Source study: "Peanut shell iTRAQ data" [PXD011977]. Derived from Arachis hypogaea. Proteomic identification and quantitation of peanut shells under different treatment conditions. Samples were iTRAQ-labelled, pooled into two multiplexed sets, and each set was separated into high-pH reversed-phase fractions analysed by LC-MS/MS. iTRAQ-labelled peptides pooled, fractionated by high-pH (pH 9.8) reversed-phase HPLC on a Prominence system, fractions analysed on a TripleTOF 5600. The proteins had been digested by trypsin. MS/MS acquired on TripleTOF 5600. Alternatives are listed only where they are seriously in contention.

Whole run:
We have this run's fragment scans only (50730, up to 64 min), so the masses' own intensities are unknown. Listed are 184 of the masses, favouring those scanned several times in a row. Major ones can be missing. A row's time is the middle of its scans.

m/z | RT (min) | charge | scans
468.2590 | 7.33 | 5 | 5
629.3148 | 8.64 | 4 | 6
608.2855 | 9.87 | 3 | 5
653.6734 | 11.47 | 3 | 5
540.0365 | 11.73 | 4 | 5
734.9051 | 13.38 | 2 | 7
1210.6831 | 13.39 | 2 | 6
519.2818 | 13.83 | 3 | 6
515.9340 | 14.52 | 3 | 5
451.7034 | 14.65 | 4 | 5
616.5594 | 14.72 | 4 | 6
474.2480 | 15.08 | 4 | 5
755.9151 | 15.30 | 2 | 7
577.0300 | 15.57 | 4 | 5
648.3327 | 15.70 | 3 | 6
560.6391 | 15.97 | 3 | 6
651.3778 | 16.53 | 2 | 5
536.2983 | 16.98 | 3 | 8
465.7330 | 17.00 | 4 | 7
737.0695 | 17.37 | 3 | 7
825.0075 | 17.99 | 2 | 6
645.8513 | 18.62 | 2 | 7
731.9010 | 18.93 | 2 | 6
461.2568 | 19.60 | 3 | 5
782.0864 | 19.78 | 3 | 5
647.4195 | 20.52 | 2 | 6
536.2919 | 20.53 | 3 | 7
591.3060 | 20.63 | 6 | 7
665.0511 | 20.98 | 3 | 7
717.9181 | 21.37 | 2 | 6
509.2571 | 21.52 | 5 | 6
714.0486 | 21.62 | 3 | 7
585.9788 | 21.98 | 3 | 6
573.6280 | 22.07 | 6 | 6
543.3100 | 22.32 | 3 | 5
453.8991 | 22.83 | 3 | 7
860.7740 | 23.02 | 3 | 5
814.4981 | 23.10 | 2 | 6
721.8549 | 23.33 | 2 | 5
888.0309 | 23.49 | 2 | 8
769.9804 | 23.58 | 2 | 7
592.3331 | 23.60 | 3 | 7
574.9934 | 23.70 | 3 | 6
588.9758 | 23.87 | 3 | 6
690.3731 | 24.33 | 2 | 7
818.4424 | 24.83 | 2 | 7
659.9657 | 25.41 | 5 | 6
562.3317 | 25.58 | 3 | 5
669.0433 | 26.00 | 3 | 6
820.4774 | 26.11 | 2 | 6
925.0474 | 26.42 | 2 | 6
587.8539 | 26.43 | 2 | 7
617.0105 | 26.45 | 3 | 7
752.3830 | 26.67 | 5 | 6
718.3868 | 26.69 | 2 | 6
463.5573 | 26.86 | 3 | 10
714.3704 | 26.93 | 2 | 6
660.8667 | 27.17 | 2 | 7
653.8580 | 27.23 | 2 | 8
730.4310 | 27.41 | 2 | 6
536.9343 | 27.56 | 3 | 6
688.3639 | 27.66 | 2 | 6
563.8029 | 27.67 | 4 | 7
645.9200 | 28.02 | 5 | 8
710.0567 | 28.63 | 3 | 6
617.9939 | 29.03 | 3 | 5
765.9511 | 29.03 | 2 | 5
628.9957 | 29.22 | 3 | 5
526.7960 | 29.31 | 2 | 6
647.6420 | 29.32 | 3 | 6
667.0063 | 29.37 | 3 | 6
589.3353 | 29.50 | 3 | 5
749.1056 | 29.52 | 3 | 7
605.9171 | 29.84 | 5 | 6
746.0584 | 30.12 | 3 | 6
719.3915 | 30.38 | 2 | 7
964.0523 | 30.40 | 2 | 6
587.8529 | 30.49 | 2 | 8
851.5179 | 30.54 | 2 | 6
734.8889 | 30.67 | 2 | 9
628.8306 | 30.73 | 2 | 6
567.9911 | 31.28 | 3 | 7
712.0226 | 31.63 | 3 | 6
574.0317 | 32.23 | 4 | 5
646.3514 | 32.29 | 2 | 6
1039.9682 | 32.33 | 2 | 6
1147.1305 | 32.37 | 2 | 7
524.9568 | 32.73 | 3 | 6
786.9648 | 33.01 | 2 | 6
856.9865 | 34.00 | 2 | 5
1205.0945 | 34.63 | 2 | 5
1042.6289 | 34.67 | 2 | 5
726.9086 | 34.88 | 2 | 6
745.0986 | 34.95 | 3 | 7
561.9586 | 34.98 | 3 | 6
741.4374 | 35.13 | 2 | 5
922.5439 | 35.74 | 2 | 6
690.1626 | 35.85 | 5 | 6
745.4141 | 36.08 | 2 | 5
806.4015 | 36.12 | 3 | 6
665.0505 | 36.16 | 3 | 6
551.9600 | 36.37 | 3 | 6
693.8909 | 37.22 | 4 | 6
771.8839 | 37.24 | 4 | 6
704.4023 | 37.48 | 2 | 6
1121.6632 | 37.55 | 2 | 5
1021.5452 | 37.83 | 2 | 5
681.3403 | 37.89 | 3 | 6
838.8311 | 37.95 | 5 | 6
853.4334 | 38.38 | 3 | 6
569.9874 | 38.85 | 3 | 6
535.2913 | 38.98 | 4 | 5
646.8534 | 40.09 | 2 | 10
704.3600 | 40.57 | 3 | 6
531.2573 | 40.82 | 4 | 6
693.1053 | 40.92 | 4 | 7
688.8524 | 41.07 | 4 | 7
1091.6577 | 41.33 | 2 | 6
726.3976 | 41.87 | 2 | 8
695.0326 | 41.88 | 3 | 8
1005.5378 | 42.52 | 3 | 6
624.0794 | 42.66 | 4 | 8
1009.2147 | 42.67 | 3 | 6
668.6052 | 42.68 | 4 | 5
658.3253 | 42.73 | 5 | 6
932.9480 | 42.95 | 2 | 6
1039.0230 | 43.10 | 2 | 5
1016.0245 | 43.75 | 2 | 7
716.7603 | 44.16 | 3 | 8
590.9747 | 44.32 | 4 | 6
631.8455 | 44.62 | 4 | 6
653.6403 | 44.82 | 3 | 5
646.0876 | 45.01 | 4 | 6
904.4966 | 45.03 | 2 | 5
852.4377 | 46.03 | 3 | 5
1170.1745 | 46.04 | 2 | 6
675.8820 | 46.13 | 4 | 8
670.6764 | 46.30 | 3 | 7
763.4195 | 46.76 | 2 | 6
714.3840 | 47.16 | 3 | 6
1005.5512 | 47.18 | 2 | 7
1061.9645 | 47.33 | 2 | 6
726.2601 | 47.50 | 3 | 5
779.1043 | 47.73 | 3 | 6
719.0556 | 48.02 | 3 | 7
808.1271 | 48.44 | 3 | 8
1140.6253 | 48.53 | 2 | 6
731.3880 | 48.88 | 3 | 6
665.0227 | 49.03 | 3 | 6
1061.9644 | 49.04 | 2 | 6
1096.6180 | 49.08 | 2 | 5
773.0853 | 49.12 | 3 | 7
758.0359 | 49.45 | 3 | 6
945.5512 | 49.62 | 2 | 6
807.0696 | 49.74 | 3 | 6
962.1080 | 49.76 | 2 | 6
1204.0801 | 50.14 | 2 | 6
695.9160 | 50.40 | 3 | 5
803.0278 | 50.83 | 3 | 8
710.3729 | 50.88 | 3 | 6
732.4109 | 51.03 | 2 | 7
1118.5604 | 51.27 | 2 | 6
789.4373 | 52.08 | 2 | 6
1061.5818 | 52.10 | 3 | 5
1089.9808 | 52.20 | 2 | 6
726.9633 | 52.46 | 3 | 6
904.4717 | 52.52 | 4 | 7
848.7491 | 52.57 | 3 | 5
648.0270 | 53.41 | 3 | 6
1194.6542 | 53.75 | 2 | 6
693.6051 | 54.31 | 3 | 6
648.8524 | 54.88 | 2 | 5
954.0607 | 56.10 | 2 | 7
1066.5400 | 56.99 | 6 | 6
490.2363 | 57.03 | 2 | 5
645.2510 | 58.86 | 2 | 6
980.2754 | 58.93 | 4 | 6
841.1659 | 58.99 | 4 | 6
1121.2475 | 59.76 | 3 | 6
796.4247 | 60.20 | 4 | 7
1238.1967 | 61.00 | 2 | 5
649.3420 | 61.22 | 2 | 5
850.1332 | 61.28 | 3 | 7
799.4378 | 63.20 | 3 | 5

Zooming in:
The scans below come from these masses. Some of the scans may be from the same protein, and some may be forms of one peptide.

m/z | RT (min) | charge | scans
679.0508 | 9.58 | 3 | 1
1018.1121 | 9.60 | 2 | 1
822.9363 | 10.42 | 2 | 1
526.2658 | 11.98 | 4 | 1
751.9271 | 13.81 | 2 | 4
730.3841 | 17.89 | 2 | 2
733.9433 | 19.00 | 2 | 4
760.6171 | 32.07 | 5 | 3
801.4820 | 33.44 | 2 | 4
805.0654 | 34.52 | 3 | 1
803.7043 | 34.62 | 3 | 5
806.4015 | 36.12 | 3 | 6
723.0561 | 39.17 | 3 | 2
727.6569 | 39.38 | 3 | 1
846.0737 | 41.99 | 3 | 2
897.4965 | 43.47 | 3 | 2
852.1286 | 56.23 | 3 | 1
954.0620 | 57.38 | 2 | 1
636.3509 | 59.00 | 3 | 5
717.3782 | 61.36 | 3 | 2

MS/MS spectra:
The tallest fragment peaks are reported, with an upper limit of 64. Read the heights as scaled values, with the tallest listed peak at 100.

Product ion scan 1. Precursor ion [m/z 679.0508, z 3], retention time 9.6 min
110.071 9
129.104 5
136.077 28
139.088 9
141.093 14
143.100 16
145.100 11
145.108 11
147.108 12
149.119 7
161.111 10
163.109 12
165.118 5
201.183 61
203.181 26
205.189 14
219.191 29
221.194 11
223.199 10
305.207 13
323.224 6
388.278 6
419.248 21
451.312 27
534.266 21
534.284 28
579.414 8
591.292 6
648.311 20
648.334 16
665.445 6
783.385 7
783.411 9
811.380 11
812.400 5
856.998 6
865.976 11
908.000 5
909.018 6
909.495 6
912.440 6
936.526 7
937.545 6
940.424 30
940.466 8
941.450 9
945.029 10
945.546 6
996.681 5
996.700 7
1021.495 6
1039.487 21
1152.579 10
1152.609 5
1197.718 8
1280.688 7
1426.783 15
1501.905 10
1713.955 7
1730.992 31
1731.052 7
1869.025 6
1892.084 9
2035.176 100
Hits:
* [iTRAQ8plex]-NDGGYEVIK[iTRAQ8plex]K[iTRAQ8plex], 99%
Peaks accounted for:
451.312  y_1
996.700  y_3
1501.905  y_8
419.248  b_1
534.284  b_2
591.292  b_3
648.334  b_4
811.380  b_5
940.424  b_6
1039.487  b_7
1152.579  b_8
1021.495  b_7-H2O
783.385  a_5
2035.176  p
136.077  imm(Y)
305.207  whole tag

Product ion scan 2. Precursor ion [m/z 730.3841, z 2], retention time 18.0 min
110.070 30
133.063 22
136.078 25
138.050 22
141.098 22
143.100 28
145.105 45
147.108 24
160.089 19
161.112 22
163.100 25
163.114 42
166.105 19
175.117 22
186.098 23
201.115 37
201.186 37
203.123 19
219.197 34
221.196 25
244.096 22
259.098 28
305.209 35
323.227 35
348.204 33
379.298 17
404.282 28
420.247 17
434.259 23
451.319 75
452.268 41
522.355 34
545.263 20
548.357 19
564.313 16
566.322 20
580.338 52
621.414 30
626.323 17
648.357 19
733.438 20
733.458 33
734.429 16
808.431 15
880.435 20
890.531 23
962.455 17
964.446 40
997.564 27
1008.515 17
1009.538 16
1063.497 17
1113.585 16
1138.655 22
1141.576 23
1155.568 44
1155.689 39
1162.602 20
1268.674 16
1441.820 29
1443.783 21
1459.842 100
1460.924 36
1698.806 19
Hits:
* [iTRAQ8plex]-FQPGTLYSSR, 90%
Peaks accounted for:
175.117  y_1
1008.515  y_9
580.338  b_2
136.078  imm(Y)

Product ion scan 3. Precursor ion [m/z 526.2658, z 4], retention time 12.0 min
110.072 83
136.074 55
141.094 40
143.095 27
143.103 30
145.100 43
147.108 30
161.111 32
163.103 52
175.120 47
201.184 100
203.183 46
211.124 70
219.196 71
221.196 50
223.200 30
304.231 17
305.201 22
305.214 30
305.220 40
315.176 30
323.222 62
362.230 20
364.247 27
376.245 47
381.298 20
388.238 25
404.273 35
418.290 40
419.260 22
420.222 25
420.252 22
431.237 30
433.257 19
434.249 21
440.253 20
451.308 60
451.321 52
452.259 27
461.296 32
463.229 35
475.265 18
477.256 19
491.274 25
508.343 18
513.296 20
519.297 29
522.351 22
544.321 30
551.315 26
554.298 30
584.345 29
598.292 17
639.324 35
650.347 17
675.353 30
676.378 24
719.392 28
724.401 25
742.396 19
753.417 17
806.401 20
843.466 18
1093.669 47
Hits:
* [iTRAQ8plex]-AHAASHVTDTMMLNAAR with an M+1 precursor, 90%
Peaks accounted for:
175.120  y_1
431.237  y_4
544.321  y_5
675.353  y_6
806.401  y_7
376.245  b_1
584.345  b_3
724.401  b_5-H2O
639.324  b_10-H2O++
110.072  imm(H)
305.214  whole tag

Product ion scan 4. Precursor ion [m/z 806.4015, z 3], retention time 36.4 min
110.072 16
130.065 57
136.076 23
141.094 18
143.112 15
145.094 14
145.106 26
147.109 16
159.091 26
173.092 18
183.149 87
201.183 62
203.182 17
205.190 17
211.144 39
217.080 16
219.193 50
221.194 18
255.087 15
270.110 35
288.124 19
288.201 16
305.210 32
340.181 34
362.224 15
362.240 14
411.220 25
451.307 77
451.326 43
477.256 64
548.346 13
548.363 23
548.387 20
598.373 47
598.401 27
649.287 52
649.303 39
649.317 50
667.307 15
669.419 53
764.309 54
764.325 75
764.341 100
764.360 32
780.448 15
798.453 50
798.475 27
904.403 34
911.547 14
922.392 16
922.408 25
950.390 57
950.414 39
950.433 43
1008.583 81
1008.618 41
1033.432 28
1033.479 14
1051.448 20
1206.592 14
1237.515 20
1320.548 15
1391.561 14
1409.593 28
Hits:
* [iTRAQ8plex]-GDGDN[Deamidated]WTADTAPIEAFK[iTRAQ8plex], 99%
Peaks accounted for:
451.326  y_1
669.419  y_3
798.475  y_4
911.547  y_5
1008.618  y_6
362.240  b_1
477.256  b_2
649.303  b_4
764.341  b_5
950.414  b_6
1051.448  b_7
1237.515  b_9
1409.593  b_11
780.448  y_4-H2O
1033.432  b_7-H2O
1320.548  b_10-H2O
411.220  int APIE
159.091  imm(W)
305.210  whole tag

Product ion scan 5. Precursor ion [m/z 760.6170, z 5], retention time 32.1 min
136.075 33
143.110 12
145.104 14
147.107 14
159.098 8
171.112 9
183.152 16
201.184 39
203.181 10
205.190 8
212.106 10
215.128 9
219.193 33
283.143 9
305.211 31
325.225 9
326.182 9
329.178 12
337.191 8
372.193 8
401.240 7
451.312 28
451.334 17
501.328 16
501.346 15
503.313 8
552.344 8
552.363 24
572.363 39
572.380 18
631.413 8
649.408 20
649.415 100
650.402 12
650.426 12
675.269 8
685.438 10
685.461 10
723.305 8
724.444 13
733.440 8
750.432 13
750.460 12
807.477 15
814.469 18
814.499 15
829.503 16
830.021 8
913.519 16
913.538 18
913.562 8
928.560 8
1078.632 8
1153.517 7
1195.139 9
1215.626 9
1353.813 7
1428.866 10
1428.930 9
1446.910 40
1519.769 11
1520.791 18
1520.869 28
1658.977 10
Hits:
* [iTRAQ8plex]-PVAIELSK[iTRAQ8plex]PNPQGDNYGPISTVYTPTK[iTRAQ8plex], 90%
Peaks accounted for:
451.312  y_1
552.363  y_2
649.415  y_3
750.460  y_4
913.538  y_5
501.328  b_2
572.363  b_3
685.461  b_4
814.499  b_5
1446.910  b_8
829.503  b_10++
1195.139  b_17++
631.413  y_3-H2O
733.440  y_4-NH3
1428.930  b_8-H2O
401.240  int ISTV
675.269  int PQGDNY
136.075  imm(Y)
305.211  whole tag

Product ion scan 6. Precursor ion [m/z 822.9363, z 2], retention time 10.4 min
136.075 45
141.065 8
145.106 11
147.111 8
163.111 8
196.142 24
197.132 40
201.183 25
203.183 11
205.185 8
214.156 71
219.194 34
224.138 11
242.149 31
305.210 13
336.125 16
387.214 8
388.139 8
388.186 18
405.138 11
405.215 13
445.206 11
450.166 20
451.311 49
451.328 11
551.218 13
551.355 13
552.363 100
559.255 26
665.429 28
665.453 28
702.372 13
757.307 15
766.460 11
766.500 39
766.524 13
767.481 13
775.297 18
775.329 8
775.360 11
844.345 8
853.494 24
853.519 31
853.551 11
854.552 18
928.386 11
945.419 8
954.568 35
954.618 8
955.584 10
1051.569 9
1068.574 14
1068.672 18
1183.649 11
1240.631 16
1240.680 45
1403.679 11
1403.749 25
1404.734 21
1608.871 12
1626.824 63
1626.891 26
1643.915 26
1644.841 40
Hits:
* QLYGDNTSTITK[iTRAQ8plex], 99%
Peaks accounted for:
451.311  y_1
552.363  y_2
665.453  y_3
766.500  y_4
853.519  y_5
954.568  y_6
1183.649  y_8
1240.680  y_9
1403.749  y_10
702.372  y_10++
242.149  b_2
405.215  b_3
224.138  b_2-H2O
388.186  b_3-NH3
445.206  b_4-NH3
559.255  b_5-H2O
775.329  b_7-NH3
214.156  a_2
450.166  int YGDN
136.075  imm(Y)

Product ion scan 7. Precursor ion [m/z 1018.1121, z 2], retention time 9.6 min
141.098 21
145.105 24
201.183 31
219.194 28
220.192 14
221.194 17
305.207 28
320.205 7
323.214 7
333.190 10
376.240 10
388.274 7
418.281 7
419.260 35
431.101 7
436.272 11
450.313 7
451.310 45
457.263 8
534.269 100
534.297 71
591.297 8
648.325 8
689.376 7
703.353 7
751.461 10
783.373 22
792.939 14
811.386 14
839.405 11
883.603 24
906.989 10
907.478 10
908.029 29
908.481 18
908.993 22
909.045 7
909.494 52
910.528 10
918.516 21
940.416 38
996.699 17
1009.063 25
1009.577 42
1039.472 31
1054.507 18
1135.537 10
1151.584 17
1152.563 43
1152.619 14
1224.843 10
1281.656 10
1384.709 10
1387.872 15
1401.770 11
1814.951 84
Same neutral mass as scan 1, in a different charge state and at about the same time. The peaks in common include that scan's b_3, b_4, b_5, b_6, b_8, y_1 and y_3.
Hits:
* [iTRAQ8plex]-NDGGYEVIK[iTRAQ8plex]K[iTRAQ8plex], 99%
Peaks accounted for:
451.310  y_1
883.603  y_2
996.699  y_3
1387.872  y_6
751.461  y_8++
419.260  b_1
534.269  b_2
591.297  b_3
648.325  b_4
811.386  b_5
940.416  b_6
1152.563  b_8
792.939  b_9++
1135.537  b_8-NH3
1009.577  p-NH3++

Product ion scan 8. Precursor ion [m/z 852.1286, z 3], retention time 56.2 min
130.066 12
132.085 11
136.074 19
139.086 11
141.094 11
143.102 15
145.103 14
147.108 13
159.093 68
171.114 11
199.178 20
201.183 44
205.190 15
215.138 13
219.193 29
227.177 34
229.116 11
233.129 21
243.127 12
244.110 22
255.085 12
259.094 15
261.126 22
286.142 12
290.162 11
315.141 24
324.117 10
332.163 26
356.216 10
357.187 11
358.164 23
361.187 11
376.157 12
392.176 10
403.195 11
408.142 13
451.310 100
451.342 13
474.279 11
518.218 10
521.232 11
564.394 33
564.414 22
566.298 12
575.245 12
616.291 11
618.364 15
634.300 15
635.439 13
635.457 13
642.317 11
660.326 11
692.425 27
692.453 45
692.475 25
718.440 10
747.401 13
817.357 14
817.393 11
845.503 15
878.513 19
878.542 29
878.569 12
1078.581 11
Hits:
* LLIEDYPYAADGLEIWGAIK[iTRAQ8plex], 90%
Peaks accounted for:
451.310  y_1
564.394  y_2
635.439  y_3
692.453  y_4
878.542  y_5
227.177  b_2
747.401  b_6
199.178  a_2
286.142  int DGL
356.216  int LIE
358.164  int IED
403.195  int PYAA
408.142  int EDY
575.245  int PYAADG
136.074  imm(Y)
159.093  imm(W)

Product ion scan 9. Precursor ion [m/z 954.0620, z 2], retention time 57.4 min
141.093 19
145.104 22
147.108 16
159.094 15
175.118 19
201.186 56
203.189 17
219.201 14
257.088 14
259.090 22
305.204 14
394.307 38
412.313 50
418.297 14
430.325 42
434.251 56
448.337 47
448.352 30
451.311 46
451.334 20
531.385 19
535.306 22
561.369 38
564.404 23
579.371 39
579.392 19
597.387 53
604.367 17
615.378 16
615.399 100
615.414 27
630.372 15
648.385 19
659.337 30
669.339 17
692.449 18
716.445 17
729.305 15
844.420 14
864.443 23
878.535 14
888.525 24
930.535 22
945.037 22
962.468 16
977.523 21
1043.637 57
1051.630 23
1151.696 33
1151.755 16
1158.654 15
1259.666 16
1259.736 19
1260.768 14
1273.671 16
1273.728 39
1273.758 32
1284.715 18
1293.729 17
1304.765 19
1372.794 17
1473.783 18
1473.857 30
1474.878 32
Hits:
* [iTRAQ8plex]-ETLTDLTIIEVLSR, 99%
Peaks accounted for:
175.118  y_1
1043.637  y_9
1158.654  y_10
1259.736  y_11
630.372  y_11++
1372.794  y_12
1473.857  y_13
434.251  b_1
535.306  b_2
648.385  b_3
1304.765  b_9
945.037  p-H2O++

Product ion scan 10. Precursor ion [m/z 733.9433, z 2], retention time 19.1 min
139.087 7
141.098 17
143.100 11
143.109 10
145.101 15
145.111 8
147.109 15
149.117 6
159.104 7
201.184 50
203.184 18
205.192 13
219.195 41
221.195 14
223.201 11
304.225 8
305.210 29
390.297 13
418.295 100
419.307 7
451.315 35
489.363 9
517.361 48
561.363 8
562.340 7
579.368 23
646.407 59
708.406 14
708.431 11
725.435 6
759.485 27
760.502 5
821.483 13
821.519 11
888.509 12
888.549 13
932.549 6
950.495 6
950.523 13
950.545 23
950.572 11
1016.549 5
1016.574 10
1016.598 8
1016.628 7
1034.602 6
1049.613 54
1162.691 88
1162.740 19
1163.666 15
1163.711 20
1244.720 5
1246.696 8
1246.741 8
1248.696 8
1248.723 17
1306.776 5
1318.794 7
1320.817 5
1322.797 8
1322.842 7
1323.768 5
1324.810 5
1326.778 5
Hits:
* [iTRAQ8plex]-LVEIEQK[iTRAQ8plex], 99%
Peaks accounted for:
451.315  y_1
579.368  y_2
708.431  y_3
821.519  y_4
950.545  y_5
1049.613  y_6
418.295  b_1
517.361  b_2
646.407  b_3
759.485  b_4
888.549  b_5
1016.598  b_6
561.363  y_2-H2O
562.340  y_2-NH3
932.549  y_5-H2O
390.297  a_1
489.363  a_2
725.435  p-NH3++
305.210  whole tag

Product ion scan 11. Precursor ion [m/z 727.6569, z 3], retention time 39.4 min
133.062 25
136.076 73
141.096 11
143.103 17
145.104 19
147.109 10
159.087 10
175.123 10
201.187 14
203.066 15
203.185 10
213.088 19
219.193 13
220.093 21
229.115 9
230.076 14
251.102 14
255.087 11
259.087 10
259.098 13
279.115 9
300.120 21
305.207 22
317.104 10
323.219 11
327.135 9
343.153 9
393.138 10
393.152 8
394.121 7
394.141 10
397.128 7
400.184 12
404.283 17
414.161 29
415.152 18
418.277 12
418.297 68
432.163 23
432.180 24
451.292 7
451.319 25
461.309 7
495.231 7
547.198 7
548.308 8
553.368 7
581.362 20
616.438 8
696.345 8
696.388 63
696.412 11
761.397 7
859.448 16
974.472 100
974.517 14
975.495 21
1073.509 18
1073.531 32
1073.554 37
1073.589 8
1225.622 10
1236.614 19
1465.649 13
Hits:
* [iTRAQ8plex]-IYDYDVYNDLGNPDSN, 99%
Peaks accounted for:
133.062  y_1
220.093  y_2
432.180  y_4
418.297  b_1
581.362  b_2
696.388  b_3
859.448  b_4
974.472  b_5
1073.554  b_6
1236.614  b_7
203.066  y_2-NH3
317.104  y_3-H2O
414.161  y_4-H2O
415.152  y_4-NH3
553.368  a_2
213.088  int PD
230.076  int ND
300.120  int PDS
393.138  int YND
400.184  int NDLG
136.076  imm(Y)

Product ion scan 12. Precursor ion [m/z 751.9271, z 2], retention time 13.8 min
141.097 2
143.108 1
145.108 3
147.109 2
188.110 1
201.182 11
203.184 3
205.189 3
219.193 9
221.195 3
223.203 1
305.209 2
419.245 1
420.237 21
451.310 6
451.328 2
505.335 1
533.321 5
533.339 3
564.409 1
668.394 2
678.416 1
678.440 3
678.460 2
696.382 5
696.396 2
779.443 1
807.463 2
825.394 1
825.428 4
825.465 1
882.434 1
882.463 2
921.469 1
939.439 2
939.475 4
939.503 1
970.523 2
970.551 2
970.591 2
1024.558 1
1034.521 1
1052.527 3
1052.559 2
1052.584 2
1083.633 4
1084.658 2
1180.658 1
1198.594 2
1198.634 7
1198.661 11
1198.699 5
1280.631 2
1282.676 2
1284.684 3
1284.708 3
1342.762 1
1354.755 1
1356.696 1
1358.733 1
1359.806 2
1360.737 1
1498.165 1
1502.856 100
Hits:
* [iTRAQ8plex]-DLYEGGIK[iTRAQ8plex], 99%
Peaks accounted for:
451.310  y_1
564.409  y_2
678.440  y_4
970.551  y_6
1083.633  y_7
420.237  b_1
533.321  b_2
696.382  b_3
825.428  b_4
882.463  b_5
939.475  b_6
1052.559  b_7
921.469  b_6-H2O
505.335  a_2
668.394  a_3
1024.558  a_7
1502.856  p

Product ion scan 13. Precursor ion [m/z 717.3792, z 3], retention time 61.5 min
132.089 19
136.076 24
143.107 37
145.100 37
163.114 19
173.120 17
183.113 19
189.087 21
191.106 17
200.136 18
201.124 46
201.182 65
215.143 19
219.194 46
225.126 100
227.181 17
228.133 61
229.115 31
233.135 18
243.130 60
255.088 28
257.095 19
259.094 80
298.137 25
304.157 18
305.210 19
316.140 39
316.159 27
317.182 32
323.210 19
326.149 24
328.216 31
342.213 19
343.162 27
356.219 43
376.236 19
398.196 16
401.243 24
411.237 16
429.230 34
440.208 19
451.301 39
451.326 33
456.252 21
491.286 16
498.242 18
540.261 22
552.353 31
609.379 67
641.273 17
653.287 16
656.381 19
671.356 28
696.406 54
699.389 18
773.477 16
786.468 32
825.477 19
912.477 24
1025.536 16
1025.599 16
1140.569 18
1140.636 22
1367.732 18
Hits:
* [Acetyl]-SLLSDLINLNLSESGTK[iTRAQ8plex], 99%
Peaks accounted for:
451.326  y_1
552.353  y_2
609.379  y_3
696.406  y_4
825.477  y_5
912.477  y_6
1025.599  y_7
243.130  b_2
356.219  b_3
671.356  b_6
225.126  b_2-H2O
540.261  b_5-H2O
215.143  a_2
328.216  a_3
429.230  int LLSD
305.210  whole tag

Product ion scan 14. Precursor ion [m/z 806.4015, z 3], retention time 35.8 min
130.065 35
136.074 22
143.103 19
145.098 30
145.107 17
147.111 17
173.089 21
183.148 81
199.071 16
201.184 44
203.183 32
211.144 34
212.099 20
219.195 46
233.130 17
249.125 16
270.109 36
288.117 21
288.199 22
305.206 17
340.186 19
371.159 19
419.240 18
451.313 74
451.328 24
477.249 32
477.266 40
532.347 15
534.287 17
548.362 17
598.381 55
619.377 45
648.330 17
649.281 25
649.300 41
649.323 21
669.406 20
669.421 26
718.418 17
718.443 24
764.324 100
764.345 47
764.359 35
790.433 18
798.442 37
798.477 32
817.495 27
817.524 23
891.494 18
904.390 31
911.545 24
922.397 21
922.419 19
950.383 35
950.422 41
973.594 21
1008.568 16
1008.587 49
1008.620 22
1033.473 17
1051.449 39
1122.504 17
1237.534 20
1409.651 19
Same precursor as scan 4. The peaks in common include scan 4's b_4, b_5, b_6, b_7, b_9, y_3, y_4 and y_5.
Hits:
* [iTRAQ8plex]-GDGDN[Deamidated]WTADTAPIEAFK[iTRAQ8plex], 99%
Peaks accounted for:
451.313  y_1
598.381  y_2
669.421  y_3
798.477  y_4
911.545  y_5
1008.587  y_6
477.266  b_2
534.287  b_3
649.300  b_4
764.345  b_5
950.422  b_6
1051.449  b_7
1122.504  b_8
1237.534  b_9
1033.473  b_7-H2O
922.419  a_6
270.109  int TAD-H2O
288.117  int TAD
340.186  int PIE

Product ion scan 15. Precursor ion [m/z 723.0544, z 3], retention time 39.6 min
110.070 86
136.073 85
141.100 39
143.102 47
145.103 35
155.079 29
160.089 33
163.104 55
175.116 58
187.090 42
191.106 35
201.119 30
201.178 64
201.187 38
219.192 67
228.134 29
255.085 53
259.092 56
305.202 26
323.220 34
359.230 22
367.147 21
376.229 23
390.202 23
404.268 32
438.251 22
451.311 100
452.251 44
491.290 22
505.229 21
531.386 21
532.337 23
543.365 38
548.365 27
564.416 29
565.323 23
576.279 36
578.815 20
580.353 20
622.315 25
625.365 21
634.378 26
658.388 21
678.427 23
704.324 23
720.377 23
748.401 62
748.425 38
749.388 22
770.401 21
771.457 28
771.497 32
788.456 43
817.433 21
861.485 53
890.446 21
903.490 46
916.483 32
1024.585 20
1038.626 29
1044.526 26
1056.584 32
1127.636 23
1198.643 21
Hits:
* [iTRAQ8plex]-SQIDIYVQVLQADGGTR, 99%
Peaks accounted for:
175.116  y_1
390.202  y_4
505.229  y_5
576.279  y_6
704.324  y_7
916.483  y_9
1044.526  y_10
748.401  b_4
861.485  b_5
187.090  y_4-NH3++
136.073  imm(Y)

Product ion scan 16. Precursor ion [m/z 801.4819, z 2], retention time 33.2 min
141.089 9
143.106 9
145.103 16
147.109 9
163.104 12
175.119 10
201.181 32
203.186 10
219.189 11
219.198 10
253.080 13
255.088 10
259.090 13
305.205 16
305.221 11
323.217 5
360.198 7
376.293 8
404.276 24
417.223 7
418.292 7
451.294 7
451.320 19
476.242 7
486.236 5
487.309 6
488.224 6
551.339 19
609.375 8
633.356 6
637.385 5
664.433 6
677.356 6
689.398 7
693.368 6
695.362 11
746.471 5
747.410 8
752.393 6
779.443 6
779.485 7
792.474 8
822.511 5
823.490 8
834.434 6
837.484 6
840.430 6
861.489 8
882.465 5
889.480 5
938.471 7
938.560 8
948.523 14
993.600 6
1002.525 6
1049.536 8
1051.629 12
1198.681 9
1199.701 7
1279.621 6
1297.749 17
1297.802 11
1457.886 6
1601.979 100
Hits:
* [iTRAQ8plex]-VFLN[Deamidated]TITGK[iTRAQ8plex], 85%
Peaks accounted for:
451.320  y_1
938.560  y_6
1051.629  y_7
1198.681  y_8
404.276  b_1
551.339  b_2
664.433  b_3
993.600  b_6
376.293  a_1
792.474  p-H2O++
1601.979  p

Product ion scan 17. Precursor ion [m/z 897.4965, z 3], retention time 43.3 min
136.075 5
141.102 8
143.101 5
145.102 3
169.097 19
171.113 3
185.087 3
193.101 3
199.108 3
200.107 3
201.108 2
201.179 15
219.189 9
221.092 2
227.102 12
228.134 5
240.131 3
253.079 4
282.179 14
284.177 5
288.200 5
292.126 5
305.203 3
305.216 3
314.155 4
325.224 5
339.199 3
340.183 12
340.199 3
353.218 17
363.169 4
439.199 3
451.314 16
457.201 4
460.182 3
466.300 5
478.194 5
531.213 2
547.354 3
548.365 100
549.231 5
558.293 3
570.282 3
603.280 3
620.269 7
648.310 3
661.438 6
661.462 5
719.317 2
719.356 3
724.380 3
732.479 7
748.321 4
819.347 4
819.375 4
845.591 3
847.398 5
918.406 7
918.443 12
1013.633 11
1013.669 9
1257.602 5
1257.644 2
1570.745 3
Hits:
* VAGYADAAQAPELFTTAPALAIPK[iTRAQ8plex], 99%
Peaks accounted for:
451.314  y_1
548.365  y_2
661.462  y_3
732.479  y_4
845.591  y_5
1013.669  y_7
171.113  b_2
228.134  b_3
648.310  b_7
847.398  b_9
918.443  b_10
1257.602  b_13
282.179  int PAL
353.218  int APAL
363.169  int AGYA
466.300  int PALAI
136.075  imm(Y)
305.216  whole tag

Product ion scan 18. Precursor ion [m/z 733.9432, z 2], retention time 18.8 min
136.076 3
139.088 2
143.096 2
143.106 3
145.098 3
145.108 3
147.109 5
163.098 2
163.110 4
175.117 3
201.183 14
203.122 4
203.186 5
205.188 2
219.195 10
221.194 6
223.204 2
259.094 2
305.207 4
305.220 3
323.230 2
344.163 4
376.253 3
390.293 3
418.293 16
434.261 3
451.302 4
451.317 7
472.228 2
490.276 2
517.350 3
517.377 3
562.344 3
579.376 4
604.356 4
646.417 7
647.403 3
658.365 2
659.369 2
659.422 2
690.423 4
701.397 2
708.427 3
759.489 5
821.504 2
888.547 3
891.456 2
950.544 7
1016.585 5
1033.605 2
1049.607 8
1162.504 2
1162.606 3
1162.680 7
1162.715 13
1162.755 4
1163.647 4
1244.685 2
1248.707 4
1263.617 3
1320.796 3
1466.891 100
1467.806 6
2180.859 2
The same precursor as scan 10 and at about the same time. Recurring here: that scan's b_5, b_6, y_1, y_2, y_3, y_4, y_5 and y_6.
Hits:
* [iTRAQ8plex]-LVEIEQK[iTRAQ8plex], 99%
Peaks accounted for:
451.317  y_1
579.376  y_2
708.427  y_3
821.504  y_4
950.544  y_5
1049.607  y_6
418.293  b_1
646.417  b_3
759.489  b_4
888.547  b_5
1016.585  b_6
562.344  y_2-NH3
1466.891  p

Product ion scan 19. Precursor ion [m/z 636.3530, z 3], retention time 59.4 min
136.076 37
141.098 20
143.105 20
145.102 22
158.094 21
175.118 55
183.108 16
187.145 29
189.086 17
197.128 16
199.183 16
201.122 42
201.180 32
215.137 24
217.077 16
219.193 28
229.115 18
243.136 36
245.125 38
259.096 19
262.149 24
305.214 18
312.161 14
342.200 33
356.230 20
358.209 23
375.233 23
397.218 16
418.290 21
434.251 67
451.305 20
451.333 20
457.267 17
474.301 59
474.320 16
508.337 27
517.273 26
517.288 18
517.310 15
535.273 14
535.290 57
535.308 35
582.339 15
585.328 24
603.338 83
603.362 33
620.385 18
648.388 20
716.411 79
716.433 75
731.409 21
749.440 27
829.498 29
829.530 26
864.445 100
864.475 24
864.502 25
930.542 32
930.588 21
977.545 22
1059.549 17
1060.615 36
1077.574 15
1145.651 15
The same neutral mass as scan 9, in a different charge state, but 2 min later. Recurring here: scan 9's b_1, b_2, b_3 and y_1.
Hits:
* [iTRAQ8plex]-ETLTDLTIIEVLSR, 99%
Peaks accounted for:
175.118  y_1
262.149  y_2
375.233  y_3
474.301  y_4
603.338  y_5
716.433  y_6
829.530  y_7
434.251  b_1
535.308  b_2
648.388  b_3
749.440  b_4
864.475  b_5
977.545  b_6
158.094  y_1-NH3
245.125  y_2-NH3
358.209  y_3-NH3
585.328  y_5-H2O
457.267  y_8-NH3++
517.288  b_2-H2O
620.385  a_3
342.200  int IEV
305.214  whole tag

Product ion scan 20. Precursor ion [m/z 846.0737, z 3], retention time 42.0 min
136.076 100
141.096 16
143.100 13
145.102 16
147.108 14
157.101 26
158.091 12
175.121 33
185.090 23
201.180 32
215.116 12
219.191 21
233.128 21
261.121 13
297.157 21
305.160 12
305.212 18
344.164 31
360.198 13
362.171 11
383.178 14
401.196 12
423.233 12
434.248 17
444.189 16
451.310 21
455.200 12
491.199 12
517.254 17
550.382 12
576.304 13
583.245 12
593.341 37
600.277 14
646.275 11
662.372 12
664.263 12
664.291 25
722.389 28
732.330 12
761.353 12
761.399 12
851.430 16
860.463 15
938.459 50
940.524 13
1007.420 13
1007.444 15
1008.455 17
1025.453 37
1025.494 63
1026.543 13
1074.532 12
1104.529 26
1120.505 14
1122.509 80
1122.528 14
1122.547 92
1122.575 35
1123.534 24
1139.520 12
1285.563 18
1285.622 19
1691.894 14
Hits:
* YGPAQM[Oxidation]PYTLLYPSSEEGLTFR, 99%
Peaks accounted for:
175.121  y_1
423.233  y_3
593.341  y_5
722.389  y_6
851.430  y_7
938.459  y_8
1025.494  y_9
1122.547  y_10
1285.622  y_11
1074.532  y_18++
664.263  b_6
1025.453  b_9
158.091  y_1-NH3
305.160  y_2-NH3
576.304  y_5-NH3
1008.455  y_9-NH3
1104.529  y_10-H2O
600.277  b_6-CH4SO
646.275  b_6-H2O
1007.420  b_9-H2O
1120.505  b_10-H2O
297.157  int PAQ
344.164  int PYT-H2O
362.171  int PYT
136.076  imm(Y)

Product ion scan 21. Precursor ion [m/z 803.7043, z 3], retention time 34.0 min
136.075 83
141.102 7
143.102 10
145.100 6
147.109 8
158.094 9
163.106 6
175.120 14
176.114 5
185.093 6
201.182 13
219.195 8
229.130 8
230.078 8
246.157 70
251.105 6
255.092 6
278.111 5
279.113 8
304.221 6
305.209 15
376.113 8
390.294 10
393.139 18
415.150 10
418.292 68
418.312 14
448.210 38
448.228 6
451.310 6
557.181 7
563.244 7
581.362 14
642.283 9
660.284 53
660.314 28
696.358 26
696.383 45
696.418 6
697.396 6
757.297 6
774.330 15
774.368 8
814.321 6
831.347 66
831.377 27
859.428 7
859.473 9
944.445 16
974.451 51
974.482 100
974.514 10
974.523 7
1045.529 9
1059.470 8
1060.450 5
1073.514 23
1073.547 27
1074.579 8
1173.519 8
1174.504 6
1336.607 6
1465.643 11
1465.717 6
Relative to scan 11, this peptide measures about 228.14 Da heavier. Shared peaks include scan 11's b_1, b_2, b_3, b_5 and b_6.
Hits:
* [iTRAQ8plex]-IYDYDVYNDLGNPDSN[Deamidated]AR, 99%
Peaks accounted for:
175.120  y_1
246.157  y_2
448.210  y_4
563.244  y_5
660.284  y_6
774.330  y_7
831.347  y_8
944.445  y_9
1059.470  y_10
1173.519  y_11
418.292  b_1
581.362  b_2
696.383  b_3
974.482  b_5
1073.547  b_6
158.094  y_1-NH3
229.130  y_2-NH3
642.283  y_6-H2O
757.297  y_7-NH3
814.321  y_8-NH3
230.078  int ND
393.139  int YND
136.075  imm(Y)

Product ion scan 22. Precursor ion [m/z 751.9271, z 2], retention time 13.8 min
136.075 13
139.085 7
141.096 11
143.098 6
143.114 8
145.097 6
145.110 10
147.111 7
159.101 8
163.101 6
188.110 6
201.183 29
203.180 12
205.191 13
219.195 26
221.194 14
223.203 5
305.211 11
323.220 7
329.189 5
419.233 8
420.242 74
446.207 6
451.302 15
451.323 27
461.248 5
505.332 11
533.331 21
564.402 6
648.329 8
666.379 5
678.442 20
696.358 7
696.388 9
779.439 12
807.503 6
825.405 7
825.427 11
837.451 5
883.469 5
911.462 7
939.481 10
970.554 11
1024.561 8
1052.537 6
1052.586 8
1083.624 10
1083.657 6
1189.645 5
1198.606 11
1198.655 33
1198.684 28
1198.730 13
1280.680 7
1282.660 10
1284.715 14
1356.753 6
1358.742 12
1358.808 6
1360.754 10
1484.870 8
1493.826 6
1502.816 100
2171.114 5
Same precursor as scan 12 and at about the same time. The peaks in common include that scan's b_3, b_4, b_6, b_7, y_2, y_4, y_6 and y_7.
Hits:
* [iTRAQ8plex]-DLYEGGIK[iTRAQ8plex], 99%
Peaks accounted for:
451.323  y_1
564.402  y_2
678.442  y_4
807.503  y_5
970.554  y_6
1083.624  y_7
420.242  b_1
533.331  b_2
696.388  b_3
825.427  b_4
939.481  b_6
1052.537  b_7
505.332  a_2
1024.561  a_7
136.075  imm(Y)
305.211  whole tag

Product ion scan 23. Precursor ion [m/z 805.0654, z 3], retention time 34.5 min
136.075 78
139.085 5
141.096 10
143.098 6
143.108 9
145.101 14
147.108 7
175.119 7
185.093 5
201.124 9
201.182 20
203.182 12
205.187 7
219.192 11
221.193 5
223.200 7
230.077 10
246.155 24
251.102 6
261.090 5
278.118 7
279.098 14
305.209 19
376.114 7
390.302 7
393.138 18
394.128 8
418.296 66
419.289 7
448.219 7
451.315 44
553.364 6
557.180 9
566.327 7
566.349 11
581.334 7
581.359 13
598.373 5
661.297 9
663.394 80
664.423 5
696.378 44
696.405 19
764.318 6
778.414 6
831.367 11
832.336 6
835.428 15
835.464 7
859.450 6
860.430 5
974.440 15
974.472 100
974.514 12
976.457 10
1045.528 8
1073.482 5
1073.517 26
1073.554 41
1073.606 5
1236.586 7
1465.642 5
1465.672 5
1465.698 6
Hits:
* [iTRAQ8plex]-IYDYDVYNDLGDPDK[iTRAQ8plex], 99%
Peaks accounted for:
451.315  y_1
566.349  y_2
663.394  y_3
778.414  y_4
418.296  b_1
581.359  b_2
696.378  b_3
859.450  b_4
974.472  b_5
1073.554  b_6
1236.586  b_7
1465.672  b_9
1045.528  y_7-H2O
390.302  a_1
553.364  a_2
230.077  int ND
251.102  int YD-CO
279.098  int YD
393.138  int YND
136.075  imm(Y)
305.209  whole tag

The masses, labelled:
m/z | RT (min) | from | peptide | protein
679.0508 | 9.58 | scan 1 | [iTRAQ8plex]-NDGGYEVIK[iTRAQ8plex]K[iTRAQ8plex] | Glutamine synthetase (A0A445D1F4)
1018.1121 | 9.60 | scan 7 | [iTRAQ8plex]-NDGGYEVIK[iTRAQ8plex]K[iTRAQ8plex] | Glutamine synthetase (A0A445D1F4)
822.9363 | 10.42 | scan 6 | QLYGDNTSTITK[iTRAQ8plex] | Lipoxygenase (A0A444XH89)
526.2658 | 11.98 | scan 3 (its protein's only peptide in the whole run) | [iTRAQ8plex]-AHAASHVTDTMMLNAAR with an M+1 precursor | Asparagine synthetase [glutamine-hydrolyzing] (A0A445AMV9) (rests on one peptide)
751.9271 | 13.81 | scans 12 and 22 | [iTRAQ8plex]-DLYEGGIK[iTRAQ8plex] | Lipoxygenase (A0A444XH89)
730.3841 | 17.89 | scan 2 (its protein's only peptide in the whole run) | [iTRAQ8plex]-FQPGTLYSSR | Asparagine synthetase [glutamine-hydrolyzing] (A0A445AMV9) (rests on one peptide)
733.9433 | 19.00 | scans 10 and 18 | [iTRAQ8plex]-LVEIEQK[iTRAQ8plex] | Lipoxygenase (A0A444XH89)
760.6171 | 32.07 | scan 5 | [iTRAQ8plex]-PVAIELSK[iTRAQ8plex]PNPQGDNYGPISTVYTPTK[iTRAQ8plex] | Lipoxygenase (A0A444XH89)
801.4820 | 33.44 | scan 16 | [iTRAQ8plex]-VFLN[Deamidated]TITGK[iTRAQ8plex] | Lipoxygenase (A0A444XH89)
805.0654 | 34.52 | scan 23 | [iTRAQ8plex]-IYDYDVYNDLGDPDK[iTRAQ8plex] | a variant or close relative of Lipoxygenase (A0A444XH89)
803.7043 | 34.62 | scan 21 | [iTRAQ8plex]-IYDYDVYNDLGNPDSN[Deamidated]AR | Lipoxygenase (A0A444XH89)
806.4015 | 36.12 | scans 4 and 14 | [iTRAQ8plex]-GDGDN[Deamidated]WTADTAPIEAFK[iTRAQ8plex] | Lipoxygenase (A0A444XH89)
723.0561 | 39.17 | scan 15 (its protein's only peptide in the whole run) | [iTRAQ8plex]-SQIDIYVQVLQADGGTR | Uncharacterized protein (A0A444YL17) (rests on one peptide)
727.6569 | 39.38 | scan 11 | [iTRAQ8plex]-IYDYDVYNDLGNPDSN | Lipoxygenase (A0A444XH89)
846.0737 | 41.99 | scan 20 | YGPAQM[Oxidation]PYTLLYPSSEEGLTFR | Lipoxygenase (A0A444XH89)
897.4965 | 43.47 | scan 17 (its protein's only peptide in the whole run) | VAGYADAAQAPELFTTAPALAIPK[iTRAQ8plex] | ACAT (rests on one peptide)
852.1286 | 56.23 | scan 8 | LLIEDYPYAADGLEIWGAIK[iTRAQ8plex] | Lipoxygenase (A0A444XH89)
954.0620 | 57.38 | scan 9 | [iTRAQ8plex]-ETLTDLTIIEVLSR | Lipoxygenase (A0A444XH89)
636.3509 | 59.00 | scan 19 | [iTRAQ8plex]-ETLTDLTIIEVLSR | Lipoxygenase (A0A444XH89)
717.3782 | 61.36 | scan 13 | [Acetyl]-SLLSDLINLNLSESGTK[iTRAQ8plex] | Glutamine synthetase (A0A445D1F4)

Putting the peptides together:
- Scans 1, 7 and 13: 2 peptides of Glutamine synthetase (Ahy_A05g022752, A0A445D1F4). These scans cover residues 2-18 and 260-269 of its 357 residues.
- Scans 2 and 3: 2 peptides of Asparagine synthetase [glutamine-hydrolyzing] (Ahy_B01g051735, A0A445AMV9). These scans cover residues 152-161 and 444-460 of its 564 residues.
- Scans 4, 5, 6, 8, 9, 10, 11, 12, 14, 16, 18, 19, 20, 21, 22 and 23: 12 peptides of Lipoxygenase (Ahy_B09g095845, A0A444XH89) or of its close relatives.